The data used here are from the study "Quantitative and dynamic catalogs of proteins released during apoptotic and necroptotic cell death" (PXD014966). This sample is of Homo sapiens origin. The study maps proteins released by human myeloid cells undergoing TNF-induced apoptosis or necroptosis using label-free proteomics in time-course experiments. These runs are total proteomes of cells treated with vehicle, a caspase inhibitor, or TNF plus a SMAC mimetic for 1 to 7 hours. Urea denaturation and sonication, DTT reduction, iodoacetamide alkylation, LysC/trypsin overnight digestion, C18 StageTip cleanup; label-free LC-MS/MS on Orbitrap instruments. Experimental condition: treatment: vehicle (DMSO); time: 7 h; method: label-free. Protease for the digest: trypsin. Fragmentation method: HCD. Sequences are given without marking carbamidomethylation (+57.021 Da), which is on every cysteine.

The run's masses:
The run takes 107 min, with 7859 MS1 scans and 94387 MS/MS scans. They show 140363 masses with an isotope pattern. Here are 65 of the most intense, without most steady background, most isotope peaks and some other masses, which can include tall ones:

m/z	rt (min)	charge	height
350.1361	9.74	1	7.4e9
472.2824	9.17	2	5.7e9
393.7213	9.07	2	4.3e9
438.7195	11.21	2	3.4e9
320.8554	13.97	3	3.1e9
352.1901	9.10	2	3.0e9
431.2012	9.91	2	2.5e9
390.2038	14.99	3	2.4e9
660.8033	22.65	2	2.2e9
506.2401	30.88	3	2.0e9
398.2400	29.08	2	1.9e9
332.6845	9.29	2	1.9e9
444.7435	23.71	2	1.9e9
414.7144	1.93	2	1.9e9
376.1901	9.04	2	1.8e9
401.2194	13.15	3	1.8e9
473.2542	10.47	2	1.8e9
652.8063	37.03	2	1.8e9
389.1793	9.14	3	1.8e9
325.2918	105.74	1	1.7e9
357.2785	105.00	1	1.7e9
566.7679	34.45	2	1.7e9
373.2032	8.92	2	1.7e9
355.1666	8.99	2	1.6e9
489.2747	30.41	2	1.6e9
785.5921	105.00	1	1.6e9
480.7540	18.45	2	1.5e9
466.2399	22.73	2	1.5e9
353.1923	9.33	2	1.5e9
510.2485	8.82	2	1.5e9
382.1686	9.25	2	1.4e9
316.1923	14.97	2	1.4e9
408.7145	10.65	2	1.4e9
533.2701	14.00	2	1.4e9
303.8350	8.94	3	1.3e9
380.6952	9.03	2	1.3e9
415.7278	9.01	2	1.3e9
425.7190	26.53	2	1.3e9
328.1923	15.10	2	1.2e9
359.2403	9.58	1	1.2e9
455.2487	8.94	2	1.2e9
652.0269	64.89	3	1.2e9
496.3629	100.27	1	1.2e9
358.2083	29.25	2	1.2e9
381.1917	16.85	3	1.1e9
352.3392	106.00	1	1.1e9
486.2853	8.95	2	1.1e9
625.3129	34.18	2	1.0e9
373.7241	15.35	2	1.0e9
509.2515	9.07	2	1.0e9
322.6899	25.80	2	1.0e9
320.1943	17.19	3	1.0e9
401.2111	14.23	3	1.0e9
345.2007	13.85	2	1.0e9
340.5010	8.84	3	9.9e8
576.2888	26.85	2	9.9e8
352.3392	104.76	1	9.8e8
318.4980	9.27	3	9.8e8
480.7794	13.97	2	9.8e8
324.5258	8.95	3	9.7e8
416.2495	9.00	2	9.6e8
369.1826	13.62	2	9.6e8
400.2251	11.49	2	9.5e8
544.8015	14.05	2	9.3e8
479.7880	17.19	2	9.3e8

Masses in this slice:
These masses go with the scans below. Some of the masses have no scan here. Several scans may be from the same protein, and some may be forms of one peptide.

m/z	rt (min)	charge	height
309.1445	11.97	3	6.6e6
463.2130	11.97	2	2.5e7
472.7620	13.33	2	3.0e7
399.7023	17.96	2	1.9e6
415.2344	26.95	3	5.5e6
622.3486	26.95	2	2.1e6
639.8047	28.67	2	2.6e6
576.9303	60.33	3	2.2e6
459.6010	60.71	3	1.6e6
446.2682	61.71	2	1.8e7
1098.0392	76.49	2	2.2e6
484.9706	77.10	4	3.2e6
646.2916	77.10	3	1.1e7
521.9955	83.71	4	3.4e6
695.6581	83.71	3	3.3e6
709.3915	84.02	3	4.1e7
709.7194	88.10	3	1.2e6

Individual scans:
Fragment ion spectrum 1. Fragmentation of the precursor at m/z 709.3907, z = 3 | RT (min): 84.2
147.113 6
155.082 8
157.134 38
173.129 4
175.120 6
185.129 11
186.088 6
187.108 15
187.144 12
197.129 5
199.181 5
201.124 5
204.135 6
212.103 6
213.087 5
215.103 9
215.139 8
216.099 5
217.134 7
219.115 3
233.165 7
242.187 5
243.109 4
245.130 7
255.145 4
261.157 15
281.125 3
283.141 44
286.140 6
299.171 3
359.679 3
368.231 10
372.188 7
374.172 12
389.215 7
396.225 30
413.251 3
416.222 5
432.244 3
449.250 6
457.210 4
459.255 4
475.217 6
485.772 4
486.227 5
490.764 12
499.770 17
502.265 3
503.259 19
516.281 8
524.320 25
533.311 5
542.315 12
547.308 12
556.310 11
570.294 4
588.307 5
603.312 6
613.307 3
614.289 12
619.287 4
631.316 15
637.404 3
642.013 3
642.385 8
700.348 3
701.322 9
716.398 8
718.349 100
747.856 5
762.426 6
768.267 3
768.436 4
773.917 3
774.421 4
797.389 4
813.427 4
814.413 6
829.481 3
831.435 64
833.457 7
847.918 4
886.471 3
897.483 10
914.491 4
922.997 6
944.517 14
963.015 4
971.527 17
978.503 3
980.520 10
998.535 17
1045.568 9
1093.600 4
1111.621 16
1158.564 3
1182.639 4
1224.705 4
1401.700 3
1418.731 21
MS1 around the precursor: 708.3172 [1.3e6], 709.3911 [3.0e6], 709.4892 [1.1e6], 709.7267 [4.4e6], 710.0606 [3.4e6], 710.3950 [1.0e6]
Best candidate: ALPGQLKPFETLLSQNQGGK
P(correct): 99%
Source protein: Glutathione S-transferase P (GSTP1, P09211)
Peak identities: 147.11 is y1 | 204.14 is y2 | 261.16 is y3 | 389.22 is y4 | 503.26 is y5 | 631.32 is y6 | 718.35 is y7 | 359.68 is y7²⁺ | 831.44 is y8 | 416.22 is y8²⁺ | 944.52 is y9 | 1045.57 is y10 | 1418.73 is y13 | 773.92 is y14²⁺ | 923.00 is y17²⁺ | 971.53 is y18²⁺ | 185.13 is b2 | 187.11 is y2-NH3 | 372.19 is y4-NH3 | 486.23 is y5-NH3 | 614.29 is y6-NH3 | 701.32 is y7-NH3 | 813.43 is y8-H2O | 814.41 is y8-NH3 | 1401.70 is y13-NH3 | 914.49 is y17-NH3²⁺ | 963.02 is y18-NH3²⁺ | 449.25 is b5-H2O | 157.13 is a2 | 155.08 is internal-PG | 173.13 is internal-LS-CO | 186.09 is internal-GQ | 187.14 is internal-TL-CO | 197.13 is internal-TL-H2O | 201.12 is internal-LS | 215.14 is internal-TL | 216.10 is internal-SQ | 217.13 is internal-PF-CO | 242.19 is internal-LK | 243.11 is internal-QN | 245.13 is internal-PF | 283.14 is internal-PGQ | 299.17 is internal-GQL | 374.17 is internal-PFE | 396.23 is internal-LPGQ | 475.22 is internal-PFET | 502.27 is internal-KPFE | 524.32 is internal-PGQLK | 588.31 is internal-PFETL | 774.42 is y14²⁺ iso1

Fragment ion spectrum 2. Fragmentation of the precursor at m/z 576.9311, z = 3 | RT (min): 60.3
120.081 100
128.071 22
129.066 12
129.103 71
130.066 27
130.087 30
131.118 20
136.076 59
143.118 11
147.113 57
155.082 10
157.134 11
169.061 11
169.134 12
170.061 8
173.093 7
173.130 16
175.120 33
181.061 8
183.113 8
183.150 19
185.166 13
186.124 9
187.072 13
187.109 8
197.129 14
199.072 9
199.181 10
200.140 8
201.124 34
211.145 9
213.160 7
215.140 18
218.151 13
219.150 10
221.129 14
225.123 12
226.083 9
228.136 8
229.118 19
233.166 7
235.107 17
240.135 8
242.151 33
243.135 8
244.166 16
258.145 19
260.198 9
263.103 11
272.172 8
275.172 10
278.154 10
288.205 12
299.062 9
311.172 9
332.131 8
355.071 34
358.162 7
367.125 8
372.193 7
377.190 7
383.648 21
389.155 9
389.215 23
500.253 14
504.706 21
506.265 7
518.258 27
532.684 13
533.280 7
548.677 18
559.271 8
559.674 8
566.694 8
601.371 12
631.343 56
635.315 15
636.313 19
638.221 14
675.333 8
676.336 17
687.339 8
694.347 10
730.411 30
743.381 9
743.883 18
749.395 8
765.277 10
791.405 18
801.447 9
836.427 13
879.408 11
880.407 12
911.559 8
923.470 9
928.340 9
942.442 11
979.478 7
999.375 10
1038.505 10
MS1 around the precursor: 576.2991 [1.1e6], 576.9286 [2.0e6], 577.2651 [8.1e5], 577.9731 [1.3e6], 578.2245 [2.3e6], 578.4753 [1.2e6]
Best candidate: LQLDNQYAVLENQK and an iron(III) ion in place of three protons (+52.911 Da), position not fixed by the fragments
P(correct): 90%
Source protein: Protein CDV3 homolog (CDV3, Q9UKY7)
Peak identities: 147.11 is y1 | 275.17 is y2 | 389.22 is y3 | 518.26 is y4 | 631.34 is y5 | 730.41 is y6 | 801.45 is y7 | 242.15 is b2 | 765.28 is b6 | 928.34 is b7 | 999.38 is b8 | 129.10 is y1-H2O | 130.09 is y1-NH3 | 258.15 is y2-NH3 | 372.19 is y3-NH3 | 500.25 is y4-H2O | 225.12 is b2-NH3 | 136.08 is immonium Y

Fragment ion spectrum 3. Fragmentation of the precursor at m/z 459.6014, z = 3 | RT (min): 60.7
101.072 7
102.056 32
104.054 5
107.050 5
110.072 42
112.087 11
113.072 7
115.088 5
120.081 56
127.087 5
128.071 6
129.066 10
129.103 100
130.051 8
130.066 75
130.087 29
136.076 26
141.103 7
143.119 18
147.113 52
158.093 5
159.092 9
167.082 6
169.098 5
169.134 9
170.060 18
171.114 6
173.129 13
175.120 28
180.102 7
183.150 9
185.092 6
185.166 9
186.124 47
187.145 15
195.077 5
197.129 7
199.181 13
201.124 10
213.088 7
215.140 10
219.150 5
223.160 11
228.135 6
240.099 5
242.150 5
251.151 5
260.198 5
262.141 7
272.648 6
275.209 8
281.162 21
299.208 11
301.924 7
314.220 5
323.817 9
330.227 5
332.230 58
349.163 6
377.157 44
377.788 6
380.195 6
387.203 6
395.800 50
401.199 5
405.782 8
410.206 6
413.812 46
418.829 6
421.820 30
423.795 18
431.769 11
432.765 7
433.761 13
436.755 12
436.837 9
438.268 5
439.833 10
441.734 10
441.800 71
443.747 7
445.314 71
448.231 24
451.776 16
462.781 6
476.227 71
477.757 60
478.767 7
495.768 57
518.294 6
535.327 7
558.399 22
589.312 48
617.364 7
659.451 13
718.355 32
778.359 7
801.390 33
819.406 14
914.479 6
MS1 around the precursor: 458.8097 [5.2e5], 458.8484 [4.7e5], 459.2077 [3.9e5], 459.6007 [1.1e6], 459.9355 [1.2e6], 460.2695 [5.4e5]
Best candidate: [-17.0265]-QQHVIETLIGKK
P(correct): 99%
Source protein: T-complex protein 1 subunit epsilon (CCT5, P48643)
Peak identities: 147.11 is y1 | 275.21 is y2 | 332.23 is y3 | 445.31 is y4 | 223.16 is y4²⁺ | 558.40 is y5 | 659.45 is y6 | 330.23 is y6²⁺ | 240.10 is b2 | 377.16 is b3 | 476.23 is b4 | 589.31 is b5 | 718.36 is b6 | 819.41 is b7 | 410.21 is b7²⁺ | 129.10 is y1-H2O | 130.09 is y1-NH3 | 314.22 is y3-H2O | 801.39 is b7-H2O | 401.20 is b7-H2O²⁺ | 914.48 is b8-H2O | 349.16 is a3 | 448.23 is a4 | 299.21 is internal-IGK | 101.07 is immonium Q | 102.06 is immonium E | 110.07 is immonium H

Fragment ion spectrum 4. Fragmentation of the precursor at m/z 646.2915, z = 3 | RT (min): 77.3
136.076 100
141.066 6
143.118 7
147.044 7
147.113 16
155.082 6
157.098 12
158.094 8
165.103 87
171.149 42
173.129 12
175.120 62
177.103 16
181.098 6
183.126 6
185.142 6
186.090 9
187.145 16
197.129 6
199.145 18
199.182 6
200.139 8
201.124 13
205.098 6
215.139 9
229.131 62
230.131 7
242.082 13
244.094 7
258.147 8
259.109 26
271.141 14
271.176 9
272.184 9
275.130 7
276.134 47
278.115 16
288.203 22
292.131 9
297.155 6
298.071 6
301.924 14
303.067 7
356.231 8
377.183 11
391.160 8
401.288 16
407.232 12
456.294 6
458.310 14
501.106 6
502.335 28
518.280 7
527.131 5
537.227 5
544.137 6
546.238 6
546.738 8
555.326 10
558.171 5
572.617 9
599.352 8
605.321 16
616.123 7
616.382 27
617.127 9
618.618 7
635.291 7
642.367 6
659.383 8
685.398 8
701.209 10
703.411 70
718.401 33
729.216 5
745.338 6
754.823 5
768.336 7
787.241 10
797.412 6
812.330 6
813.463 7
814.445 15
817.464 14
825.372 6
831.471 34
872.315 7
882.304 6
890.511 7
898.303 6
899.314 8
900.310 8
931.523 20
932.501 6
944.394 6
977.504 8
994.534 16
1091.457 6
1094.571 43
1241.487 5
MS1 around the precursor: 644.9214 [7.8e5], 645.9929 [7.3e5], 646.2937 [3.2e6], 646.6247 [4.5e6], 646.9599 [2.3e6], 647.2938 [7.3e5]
Best candidate: FQDGDLTLYQSNTILR plus an iron(III) ion in place of three protons (+52.911 Da), site not determined
P(correct): 90%
Source protein: Glutathione S-transferase P (GSTP1, P09211)
Peak identities: 175.12 is y1 | 288.20 is y2 | 401.29 is y3 | 502.34 is y4 | 616.38 is y5 | 703.41 is y6 | 831.47 is y7 | 994.53 is y8 | 276.13 is b2 | 391.16 is b3 | 616.12 is b5 | 158.09 is y1-NH3 | 271.18 is y2-NH3 | 599.35 is y5-NH3 | 685.40 is y6-H2O | 813.46 is y7-H2O | 814.45 is y7-NH3 | 407.23 is y7-H2O²⁺ | 977.50 is y8-NH3 | 259.11 is b2-NH3 | 136.08 is immonium Y

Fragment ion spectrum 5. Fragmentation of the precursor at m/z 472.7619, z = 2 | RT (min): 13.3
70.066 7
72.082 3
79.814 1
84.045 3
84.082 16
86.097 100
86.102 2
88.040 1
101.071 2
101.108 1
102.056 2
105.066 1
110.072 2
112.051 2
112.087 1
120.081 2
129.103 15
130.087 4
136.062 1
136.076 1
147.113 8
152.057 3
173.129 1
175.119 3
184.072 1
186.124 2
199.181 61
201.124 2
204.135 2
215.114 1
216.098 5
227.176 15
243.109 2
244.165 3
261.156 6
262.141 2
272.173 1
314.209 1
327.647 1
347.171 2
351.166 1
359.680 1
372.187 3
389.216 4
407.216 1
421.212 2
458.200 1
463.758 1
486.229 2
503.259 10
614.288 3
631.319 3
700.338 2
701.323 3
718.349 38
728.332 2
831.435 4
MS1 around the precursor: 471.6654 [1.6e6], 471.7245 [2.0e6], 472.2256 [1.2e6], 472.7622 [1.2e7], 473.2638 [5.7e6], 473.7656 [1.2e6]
Compared with scan 1, this peptide measures about 1181.64 Da lighter. Shared peaks include scan 1's y2, y3, y4, y5, y6, y7, y7²⁺ and y8.
Best candidate: LLSQNQGGK
P(correct): 99%
Source protein: Glutathione S-transferase P (GSTP1, P09211)
Peak identities: 147.11 is y1 | 204.14 is y2 | 261.16 is y3 | 389.22 is y4 | 503.26 is y5 | 631.32 is y6 | 718.35 is y7 | 359.68 is y7²⁺ | 831.44 is y8 | 227.18 is b2 | 314.21 is b3 | 129.10 is y1-H2O | 130.09 is y1-NH3 | 186.12 is y2-H2O | 372.19 is y4-NH3 | 486.23 is y5-NH3 | 614.29 is y6-NH3 | 700.34 is y7-H2O | 701.32 is y7-NH3 | 351.17 is y7-NH3²⁺ | 407.22 is y8-H2O²⁺ | 199.18 is a2 | 463.76 is prec-H2O²⁺ | 173.13 is internal-LS-CO | 201.12 is internal-LS | 215.11 is internal-QN-CO | 216.10 is internal-SQ | 243.11 is internal-QN | 458.20 is internal-SQNQ | 84.05 is immonium Q-NH3 | 84.08 is immonium K-NH3 | 86.10 is immonium L/I | 101.07 is immonium Q | 101.11 is immonium K

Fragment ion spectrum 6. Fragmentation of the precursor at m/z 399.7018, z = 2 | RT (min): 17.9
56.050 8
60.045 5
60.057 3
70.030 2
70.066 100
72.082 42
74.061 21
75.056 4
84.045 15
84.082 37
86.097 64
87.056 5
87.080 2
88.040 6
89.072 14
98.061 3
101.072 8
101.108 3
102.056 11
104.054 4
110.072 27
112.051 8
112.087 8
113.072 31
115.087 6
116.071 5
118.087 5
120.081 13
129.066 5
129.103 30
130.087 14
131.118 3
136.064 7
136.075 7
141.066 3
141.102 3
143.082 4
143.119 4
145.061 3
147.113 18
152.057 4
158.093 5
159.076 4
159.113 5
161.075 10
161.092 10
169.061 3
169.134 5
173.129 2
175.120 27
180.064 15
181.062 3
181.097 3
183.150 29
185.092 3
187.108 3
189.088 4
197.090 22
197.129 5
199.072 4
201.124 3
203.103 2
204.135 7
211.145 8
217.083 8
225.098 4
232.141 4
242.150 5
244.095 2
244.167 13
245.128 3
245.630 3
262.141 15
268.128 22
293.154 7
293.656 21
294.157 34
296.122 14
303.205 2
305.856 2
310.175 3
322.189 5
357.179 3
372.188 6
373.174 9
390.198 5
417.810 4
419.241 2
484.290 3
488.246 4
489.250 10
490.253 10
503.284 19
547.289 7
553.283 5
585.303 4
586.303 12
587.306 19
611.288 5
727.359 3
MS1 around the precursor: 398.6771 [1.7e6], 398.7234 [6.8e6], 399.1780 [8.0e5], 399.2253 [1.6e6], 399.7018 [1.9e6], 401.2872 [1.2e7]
Best candidate: no peptide assigned

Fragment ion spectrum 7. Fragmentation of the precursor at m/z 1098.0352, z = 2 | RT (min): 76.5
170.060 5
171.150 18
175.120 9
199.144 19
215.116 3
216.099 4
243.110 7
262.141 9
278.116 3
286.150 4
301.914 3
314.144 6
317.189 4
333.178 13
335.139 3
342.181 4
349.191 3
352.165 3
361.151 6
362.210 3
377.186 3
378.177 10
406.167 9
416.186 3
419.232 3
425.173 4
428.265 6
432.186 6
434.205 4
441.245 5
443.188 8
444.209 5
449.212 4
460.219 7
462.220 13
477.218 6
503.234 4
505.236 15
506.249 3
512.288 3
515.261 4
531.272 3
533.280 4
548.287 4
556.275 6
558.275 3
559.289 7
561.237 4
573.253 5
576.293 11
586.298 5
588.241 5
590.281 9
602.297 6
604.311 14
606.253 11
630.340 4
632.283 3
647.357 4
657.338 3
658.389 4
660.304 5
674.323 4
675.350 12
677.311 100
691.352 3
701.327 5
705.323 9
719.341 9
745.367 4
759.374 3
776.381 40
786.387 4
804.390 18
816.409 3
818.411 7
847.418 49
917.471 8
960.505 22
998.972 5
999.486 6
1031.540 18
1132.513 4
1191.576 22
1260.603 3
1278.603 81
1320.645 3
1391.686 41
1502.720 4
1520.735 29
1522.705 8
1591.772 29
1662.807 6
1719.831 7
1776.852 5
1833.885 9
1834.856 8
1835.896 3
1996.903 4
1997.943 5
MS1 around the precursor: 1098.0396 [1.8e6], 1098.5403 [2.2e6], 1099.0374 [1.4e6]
Best candidate: VVYGGGAAEISCALAVSQEADK
P(correct): 99%
Source protein: T-complex protein 1 subunit epsilon (CCT5, P48643)
Peak identities: 262.14 is y2 | 333.18 is y3 | 462.22 is y4 | 590.28 is y5 | 677.31 is y6 | 776.38 is y7 | 847.42 is y8 | 960.51 is y9 | 1031.54 is y10 | 1191.58 is y11 | 1278.60 is y12 | 1391.69 is y13 | 1520.74 is y14 | 1591.77 is y15 | 1662.81 is y16 | 1719.83 is y17 | 1776.85 is y18 | 1833.89 is y19 | 998.97 is y20²⁺ | 199.14 is b2 | 362.21 is b3 | 419.23 is b4 | 533.28 is b6 | 604.31 is b7 | 675.35 is b8 | 804.39 is b9 | 917.47 is b10 | 444.21 is y4-H2O | 573.25 is y5-NH3 | 1260.60 is y12-H2O | 1502.72 is y14-H2O | 515.26 is b6-H2O | 586.30 is b7-H2O | 657.34 is b8-H2O | 786.39 is b9-H2O | 171.15 is a2 | 647.36 is a8 | 216.10 is internal-SQ | 243.11 is internal-GGGA | 278.12 is internal-YGG | 335.14 is internal-YGGG | 377.19 is internal-VYGG

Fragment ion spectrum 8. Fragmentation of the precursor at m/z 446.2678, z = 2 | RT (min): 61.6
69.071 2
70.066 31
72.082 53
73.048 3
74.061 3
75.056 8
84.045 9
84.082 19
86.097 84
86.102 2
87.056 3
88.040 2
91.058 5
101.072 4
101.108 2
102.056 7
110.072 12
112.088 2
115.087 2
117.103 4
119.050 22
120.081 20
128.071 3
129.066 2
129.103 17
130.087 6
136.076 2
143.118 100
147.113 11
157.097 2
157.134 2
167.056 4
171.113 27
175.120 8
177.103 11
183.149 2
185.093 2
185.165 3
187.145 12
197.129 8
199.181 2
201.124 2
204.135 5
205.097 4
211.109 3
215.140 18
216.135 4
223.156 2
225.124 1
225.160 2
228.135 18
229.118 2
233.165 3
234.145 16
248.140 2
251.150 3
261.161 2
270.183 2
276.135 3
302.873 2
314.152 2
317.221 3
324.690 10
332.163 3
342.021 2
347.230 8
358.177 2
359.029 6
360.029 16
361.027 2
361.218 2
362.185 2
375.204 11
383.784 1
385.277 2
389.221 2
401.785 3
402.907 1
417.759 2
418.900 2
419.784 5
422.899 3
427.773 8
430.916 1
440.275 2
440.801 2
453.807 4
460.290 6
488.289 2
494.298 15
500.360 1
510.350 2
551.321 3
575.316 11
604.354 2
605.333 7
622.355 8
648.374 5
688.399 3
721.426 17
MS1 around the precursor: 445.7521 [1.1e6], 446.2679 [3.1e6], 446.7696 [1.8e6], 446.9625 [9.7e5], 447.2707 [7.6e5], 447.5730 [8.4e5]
Best candidate: IGGISGIFK
P(correct): 60%
Competing matches: anything else, 40%
Peak identities: 147.11 is y1 | 551.32 is y5 | 721.43 is y7 | 361.22 is y7²⁺ | 171.11 is b2 | 228.14 is b3 | 129.10 is y1-H2O | 130.09 is y1-NH3 | 143.12 is a2 | 84.08 is immonium K-NH3 | 86.10 is immonium L/I | 101.11 is immonium K | 120.08 is immonium F

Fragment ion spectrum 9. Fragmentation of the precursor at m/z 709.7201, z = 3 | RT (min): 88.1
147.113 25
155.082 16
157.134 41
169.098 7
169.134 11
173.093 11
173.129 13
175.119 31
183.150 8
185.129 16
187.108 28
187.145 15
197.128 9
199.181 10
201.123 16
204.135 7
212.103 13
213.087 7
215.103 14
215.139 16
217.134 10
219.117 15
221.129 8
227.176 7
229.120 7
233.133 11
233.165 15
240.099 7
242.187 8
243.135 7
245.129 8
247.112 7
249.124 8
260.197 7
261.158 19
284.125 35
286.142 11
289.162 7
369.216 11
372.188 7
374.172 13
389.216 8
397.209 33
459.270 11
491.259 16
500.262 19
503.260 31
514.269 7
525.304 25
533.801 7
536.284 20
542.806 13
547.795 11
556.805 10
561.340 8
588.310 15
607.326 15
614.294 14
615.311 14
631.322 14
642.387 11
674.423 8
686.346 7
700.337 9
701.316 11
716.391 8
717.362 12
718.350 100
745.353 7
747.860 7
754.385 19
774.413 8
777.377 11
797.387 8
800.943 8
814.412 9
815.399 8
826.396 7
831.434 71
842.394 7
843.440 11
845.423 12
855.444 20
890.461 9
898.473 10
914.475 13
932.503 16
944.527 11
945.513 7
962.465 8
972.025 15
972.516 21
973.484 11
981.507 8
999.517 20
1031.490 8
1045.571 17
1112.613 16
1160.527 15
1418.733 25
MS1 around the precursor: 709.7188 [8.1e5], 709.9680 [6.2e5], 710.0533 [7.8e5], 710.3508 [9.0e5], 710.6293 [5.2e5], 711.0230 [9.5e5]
Against scan 1, the neutral mass is about 0.99 Da heavier. The peaks in common include that scan's y4, y5, y6, y7, y8, y9, y10 and y13. Shifted by that mass, divided by the ion's charge: scan 1's y18²⁺ to 972.03.
Best candidate: ALPGQ[+0.9840]LKPFETLLSQNQGGK
P(correct): 65%
Competing matches: anything else, 35%
Source protein: Glutathione S-transferase P (GSTP1, P09211), if the peptide is right
Peak identities: 147.11 is y1 | 204.14 is y2 | 261.16 is y3 | 389.22 is y4 | 503.26 is y5 | 631.32 is y6 | 718.35 is y7 | 831.43 is y8 | 944.53 is y9 | 1045.57 is y10 | 1418.73 is y13 | 972.03 is y18²⁺ | 185.13 is b2 | 187.11 is y2-NH3 | 372.19 is y4-NH3 | 614.29 is y6-NH3 | 700.34 is y7-H2O | 701.32 is y7-NH3 | 814.41 is y8-NH3 | 157.13 is a2 | 284.13 is internal-PGQ[+0.9840] | 374.17 is internal-PFE | 397.21 is internal-LPGQ[+0.9840] | 525.30 is internal-PGQ[+0.9840]LK | 588.31 is internal-PFETL

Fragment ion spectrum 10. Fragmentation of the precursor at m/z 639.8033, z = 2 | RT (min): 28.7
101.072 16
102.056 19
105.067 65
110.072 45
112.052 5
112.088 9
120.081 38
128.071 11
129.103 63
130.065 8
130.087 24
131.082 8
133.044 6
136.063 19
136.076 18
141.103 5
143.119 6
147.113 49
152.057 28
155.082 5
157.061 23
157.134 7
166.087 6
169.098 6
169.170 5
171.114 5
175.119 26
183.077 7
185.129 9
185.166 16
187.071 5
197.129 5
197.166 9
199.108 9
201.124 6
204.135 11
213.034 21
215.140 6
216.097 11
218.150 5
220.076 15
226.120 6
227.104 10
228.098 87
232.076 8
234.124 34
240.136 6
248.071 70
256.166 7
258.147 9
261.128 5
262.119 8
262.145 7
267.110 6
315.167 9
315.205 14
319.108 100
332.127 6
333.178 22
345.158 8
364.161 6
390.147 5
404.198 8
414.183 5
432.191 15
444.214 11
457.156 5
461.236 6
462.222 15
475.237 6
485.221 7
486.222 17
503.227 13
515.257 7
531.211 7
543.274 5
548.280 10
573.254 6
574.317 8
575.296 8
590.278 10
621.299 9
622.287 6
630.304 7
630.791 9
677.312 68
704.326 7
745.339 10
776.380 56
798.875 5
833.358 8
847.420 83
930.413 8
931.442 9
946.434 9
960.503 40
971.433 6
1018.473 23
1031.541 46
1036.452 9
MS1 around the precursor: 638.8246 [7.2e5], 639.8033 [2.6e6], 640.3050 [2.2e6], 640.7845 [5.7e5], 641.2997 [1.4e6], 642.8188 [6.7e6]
Compared with scan 7, the neutral mass is about 916.46 Da lighter. The peaks in common include that scan's y3, y4, y5, y6, y7, y8, y9 and y10.
Best candidate: SCALAVSQEADK
P(correct): 99%
Source protein: T-complex protein 1 subunit epsilon (CCT5, P48643)
Peak identities: 147.11 is y1 | 333.18 is y3 | 462.22 is y4 | 590.28 is y5 | 677.31 is y6 | 776.38 is y7 | 847.42 is y8 | 960.50 is y9 | 1031.54 is y10 | 248.07 is b2 | 319.11 is b3 | 432.19 is b4 | 503.23 is b5 | 946.43 is b9 | 129.10 is y1-H2O | 130.09 is y1-NH3 | 315.17 is y3-H2O | 444.21 is y4-H2O | 573.25 is y5-NH3 | 414.18 is b4-H2O | 485.22 is b5-H2O | 220.08 is a2 | 404.20 is a4 | 475.24 is a5 | 143.12 is internal-AV-CO | 157.13 is internal-AL-CO | 171.11 is internal-AV | 185.13 is internal-AL | 187.07 is internal-AD | 216.10 is internal-SQ | 232.08 is internal-CA | 240.14 is internal-AVS-H2O | 256.17 is internal-ALA | 258.15 is internal-AVS | 345.16 is internal-CAL | 101.07 is immonium Q | 102.06 is immonium E | 133.04 is immonium C(cam)

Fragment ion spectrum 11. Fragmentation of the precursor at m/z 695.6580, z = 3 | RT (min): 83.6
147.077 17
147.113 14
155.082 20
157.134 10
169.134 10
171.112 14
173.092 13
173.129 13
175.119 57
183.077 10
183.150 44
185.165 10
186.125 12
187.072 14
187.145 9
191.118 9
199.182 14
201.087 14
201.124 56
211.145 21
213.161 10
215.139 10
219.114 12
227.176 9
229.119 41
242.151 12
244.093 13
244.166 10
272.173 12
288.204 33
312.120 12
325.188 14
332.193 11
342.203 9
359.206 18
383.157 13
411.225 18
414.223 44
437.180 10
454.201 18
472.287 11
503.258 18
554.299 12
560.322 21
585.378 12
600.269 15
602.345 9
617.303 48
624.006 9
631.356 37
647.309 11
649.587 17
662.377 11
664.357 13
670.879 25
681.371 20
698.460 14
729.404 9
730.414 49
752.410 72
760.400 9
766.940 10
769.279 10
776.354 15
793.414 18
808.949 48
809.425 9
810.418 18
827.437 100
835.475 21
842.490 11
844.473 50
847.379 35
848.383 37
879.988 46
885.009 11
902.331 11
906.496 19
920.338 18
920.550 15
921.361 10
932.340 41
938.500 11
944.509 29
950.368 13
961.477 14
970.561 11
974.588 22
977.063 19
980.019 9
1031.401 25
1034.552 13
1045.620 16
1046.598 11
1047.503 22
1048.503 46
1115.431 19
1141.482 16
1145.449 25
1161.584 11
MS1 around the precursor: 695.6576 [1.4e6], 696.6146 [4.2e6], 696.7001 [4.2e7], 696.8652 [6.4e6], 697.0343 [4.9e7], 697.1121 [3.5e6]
Best candidate: AFLASPEYVNLPINGNGKQ and an iron(III) ion in place of three protons (+52.911 Da), position not fixed by the fragments
P(correct): 90%
Source protein: Glutathione S-transferase P (GSTP1, P09211)
Peak identities: 147.08 is y1 | 503.26 is y5 | 617.30 is y6 | 827.44 is y8 | 414.22 is y8²⁺ | 219.11 is b2 | 332.19 is b3 | 769.28 is b7 | 932.34 is b8 | 1031.40 is b9 | 1145.45 is b10 | 600.27 is y6-NH3 | 810.42 is y8-NH3 | 191.12 is a2

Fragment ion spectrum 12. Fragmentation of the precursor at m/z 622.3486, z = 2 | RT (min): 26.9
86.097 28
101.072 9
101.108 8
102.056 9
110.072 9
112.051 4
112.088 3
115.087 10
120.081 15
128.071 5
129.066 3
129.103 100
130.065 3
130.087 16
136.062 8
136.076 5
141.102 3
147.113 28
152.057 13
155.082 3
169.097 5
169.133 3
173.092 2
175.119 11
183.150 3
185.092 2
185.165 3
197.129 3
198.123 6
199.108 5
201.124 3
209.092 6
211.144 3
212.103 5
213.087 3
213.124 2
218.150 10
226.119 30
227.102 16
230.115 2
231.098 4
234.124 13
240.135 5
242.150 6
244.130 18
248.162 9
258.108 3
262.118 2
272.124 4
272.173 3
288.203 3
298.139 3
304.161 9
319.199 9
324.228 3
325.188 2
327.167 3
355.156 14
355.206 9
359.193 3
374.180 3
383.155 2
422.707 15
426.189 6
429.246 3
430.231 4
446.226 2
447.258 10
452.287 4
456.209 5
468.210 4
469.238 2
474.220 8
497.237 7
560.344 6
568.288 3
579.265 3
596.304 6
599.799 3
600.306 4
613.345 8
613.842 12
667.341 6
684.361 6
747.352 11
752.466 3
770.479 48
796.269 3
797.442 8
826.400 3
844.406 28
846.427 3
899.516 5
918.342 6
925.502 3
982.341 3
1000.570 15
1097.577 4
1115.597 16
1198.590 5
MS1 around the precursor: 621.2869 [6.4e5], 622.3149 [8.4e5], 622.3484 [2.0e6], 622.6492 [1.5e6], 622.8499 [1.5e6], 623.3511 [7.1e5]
Best candidate: KDTEPLIQTAK
P(correct): 99%
Source protein: T-complex protein 1 subunit epsilon (CCT5, P48643)
Peak identities: 147.11 is y1 | 218.15 is y2 | 319.20 is y3 | 447.26 is y4 | 560.34 is y5 | 770.48 is y7 | 899.52 is y8 | 1000.57 is y9 | 1115.60 is y10 | 244.13 is b2 | 474.22 is b4 | 684.36 is b6 | 797.44 is b7 | 925.50 is b8 | 1097.58 is b10 | 129.10 is y1-H2O | 130.09 is y1-NH3 | 201.12 is y2-NH3 | 429.25 is y4-H2O | 430.23 is y4-NH3 | 752.47 is y7-H2O | 226.12 is b2-H2O | 227.10 is b2-NH3 | 327.17 is b3-H2O | 456.21 is b4-H2O | 101.11 is a1 | 446.23 is a4 | 613.35 is prec-H2O²⁺ | 613.84 is prec-NH3²⁺ | 155.08 is internal-TA-H2O | 173.09 is internal-TA | 183.15 is internal-PL-CO | 211.14 is internal-PL | 212.10 is internal-QT-H2O | 213.09 is internal-TE-H2O | 230.12 is internal-QT | 231.10 is internal-TE | 242.15 is internal-IQ | 324.23 is internal-PLI | 452.29 is internal-PLIQ | 86.10 is immonium L/I | 101.07 is immonium Q | 102.06 is immonium E

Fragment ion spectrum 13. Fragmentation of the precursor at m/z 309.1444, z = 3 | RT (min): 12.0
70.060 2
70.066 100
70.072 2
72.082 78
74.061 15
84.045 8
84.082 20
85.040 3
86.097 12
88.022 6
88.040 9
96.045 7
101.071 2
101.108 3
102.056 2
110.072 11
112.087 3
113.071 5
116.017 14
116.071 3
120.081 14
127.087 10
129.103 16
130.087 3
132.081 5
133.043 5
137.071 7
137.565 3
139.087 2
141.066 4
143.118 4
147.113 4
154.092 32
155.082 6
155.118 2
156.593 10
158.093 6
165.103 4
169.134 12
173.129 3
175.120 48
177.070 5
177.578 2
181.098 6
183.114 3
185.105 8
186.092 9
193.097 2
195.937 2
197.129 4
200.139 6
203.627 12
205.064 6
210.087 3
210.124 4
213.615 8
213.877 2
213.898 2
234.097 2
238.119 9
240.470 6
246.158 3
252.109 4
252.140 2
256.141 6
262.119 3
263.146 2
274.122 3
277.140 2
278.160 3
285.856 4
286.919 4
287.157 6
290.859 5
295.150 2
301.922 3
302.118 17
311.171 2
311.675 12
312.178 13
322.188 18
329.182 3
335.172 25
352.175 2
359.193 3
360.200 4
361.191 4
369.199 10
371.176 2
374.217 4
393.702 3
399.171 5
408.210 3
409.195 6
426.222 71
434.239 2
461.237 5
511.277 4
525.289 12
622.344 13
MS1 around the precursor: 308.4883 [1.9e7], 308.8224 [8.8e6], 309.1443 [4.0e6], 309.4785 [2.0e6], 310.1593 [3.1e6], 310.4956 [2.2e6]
Best candidate: KAEDCFR
P(correct): 90%
Source protein: Xaa-Arg dipeptidase (PM20D2, Q8IYS1)
Peak identities: 175.12 is y1 | 322.19 is y2 | 399.17 is y6²⁺ | 200.14 is b2 | 329.18 is b3 | 158.09 is y1-NH3 | 183.11 is b2-NH3 | 311.17 is b3-H2O | 101.11 is a1 | 84.05 is immonium E-H2O | 84.08 is immonium K-NH3 | 88.04 is immonium D | 102.06 is immonium E | 112.09 is immonium R-NH3 | 120.08 is immonium F | 133.04 is immonium C(cam)
Probable second peptide in the scan: M[+15.9949]GPPVGGHR (3+, m/z 308.49): 205.06 is b2 | 302.12 is b3 | 312.18 is y2 | 369.20 is y3 | 426.22 is y4 | 525.29 is y5 | 622.34 is y6

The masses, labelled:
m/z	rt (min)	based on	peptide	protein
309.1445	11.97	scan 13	KAEDCFR	PM20D2
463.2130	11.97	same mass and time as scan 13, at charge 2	KAEDCFR	PM20D2
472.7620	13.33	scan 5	LLSQNQGGK	GSTP1
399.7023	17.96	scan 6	unlabelled	-
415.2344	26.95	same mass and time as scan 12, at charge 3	KDTEPLIQTAK	CCT5
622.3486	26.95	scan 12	KDTEPLIQTAK	CCT5
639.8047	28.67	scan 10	SCALAVSQEADK	CCT5
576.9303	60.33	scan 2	LQLDNQYAVLENQK + an iron(III) ion in place of three protons (+52.911 Da) (site open)	CDV3
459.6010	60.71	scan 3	[-17.0265]-QQHVIETLIGKK	CCT5
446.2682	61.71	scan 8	IGGISGIFK (uncertain)	-
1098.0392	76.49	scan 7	VVYGGGAAEISCALAVSQEADK	CCT5
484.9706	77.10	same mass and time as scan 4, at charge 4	FQDGDLTLYQSNTILR + an iron(III) ion in place of three protons (+52.911 Da) (site open)	GSTP1
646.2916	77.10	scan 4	FQDGDLTLYQSNTILR + an iron(III) ion in place of three protons (+52.911 Da) (site open)	GSTP1
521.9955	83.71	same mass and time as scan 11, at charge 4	AFLASPEYVNLPINGNGKQ plus an iron(III) ion in place of three protons (+52.911 Da), site not determined	GSTP1
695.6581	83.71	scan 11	AFLASPEYVNLPINGNGKQ with an iron(III) ion in place of three protons (+52.911 Da) (unlocalised)	GSTP1
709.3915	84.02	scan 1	ALPGQLKPFETLLSQNQGGK	GSTP1
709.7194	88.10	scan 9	ALPGQ[+0.9840]LKPFETLLSQNQGGK (uncertain)	GSTP1, if the peptide is right

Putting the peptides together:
- Scans 1, 4, 5 and 11: 4 peptides of Glutathione S-transferase P (GSTP1, P09211). These scans cover residues 56-71, 122-141 and 192-210 of its 210 residues. Scan 9 may belong here too.
- Scans 3, 7, 10 and 12: 4 peptides of T-complex protein 1 subunit epsilon (CCT5, P48643). These scans cover residues 160-170, 418-439 and 503-514 of its 541 residues.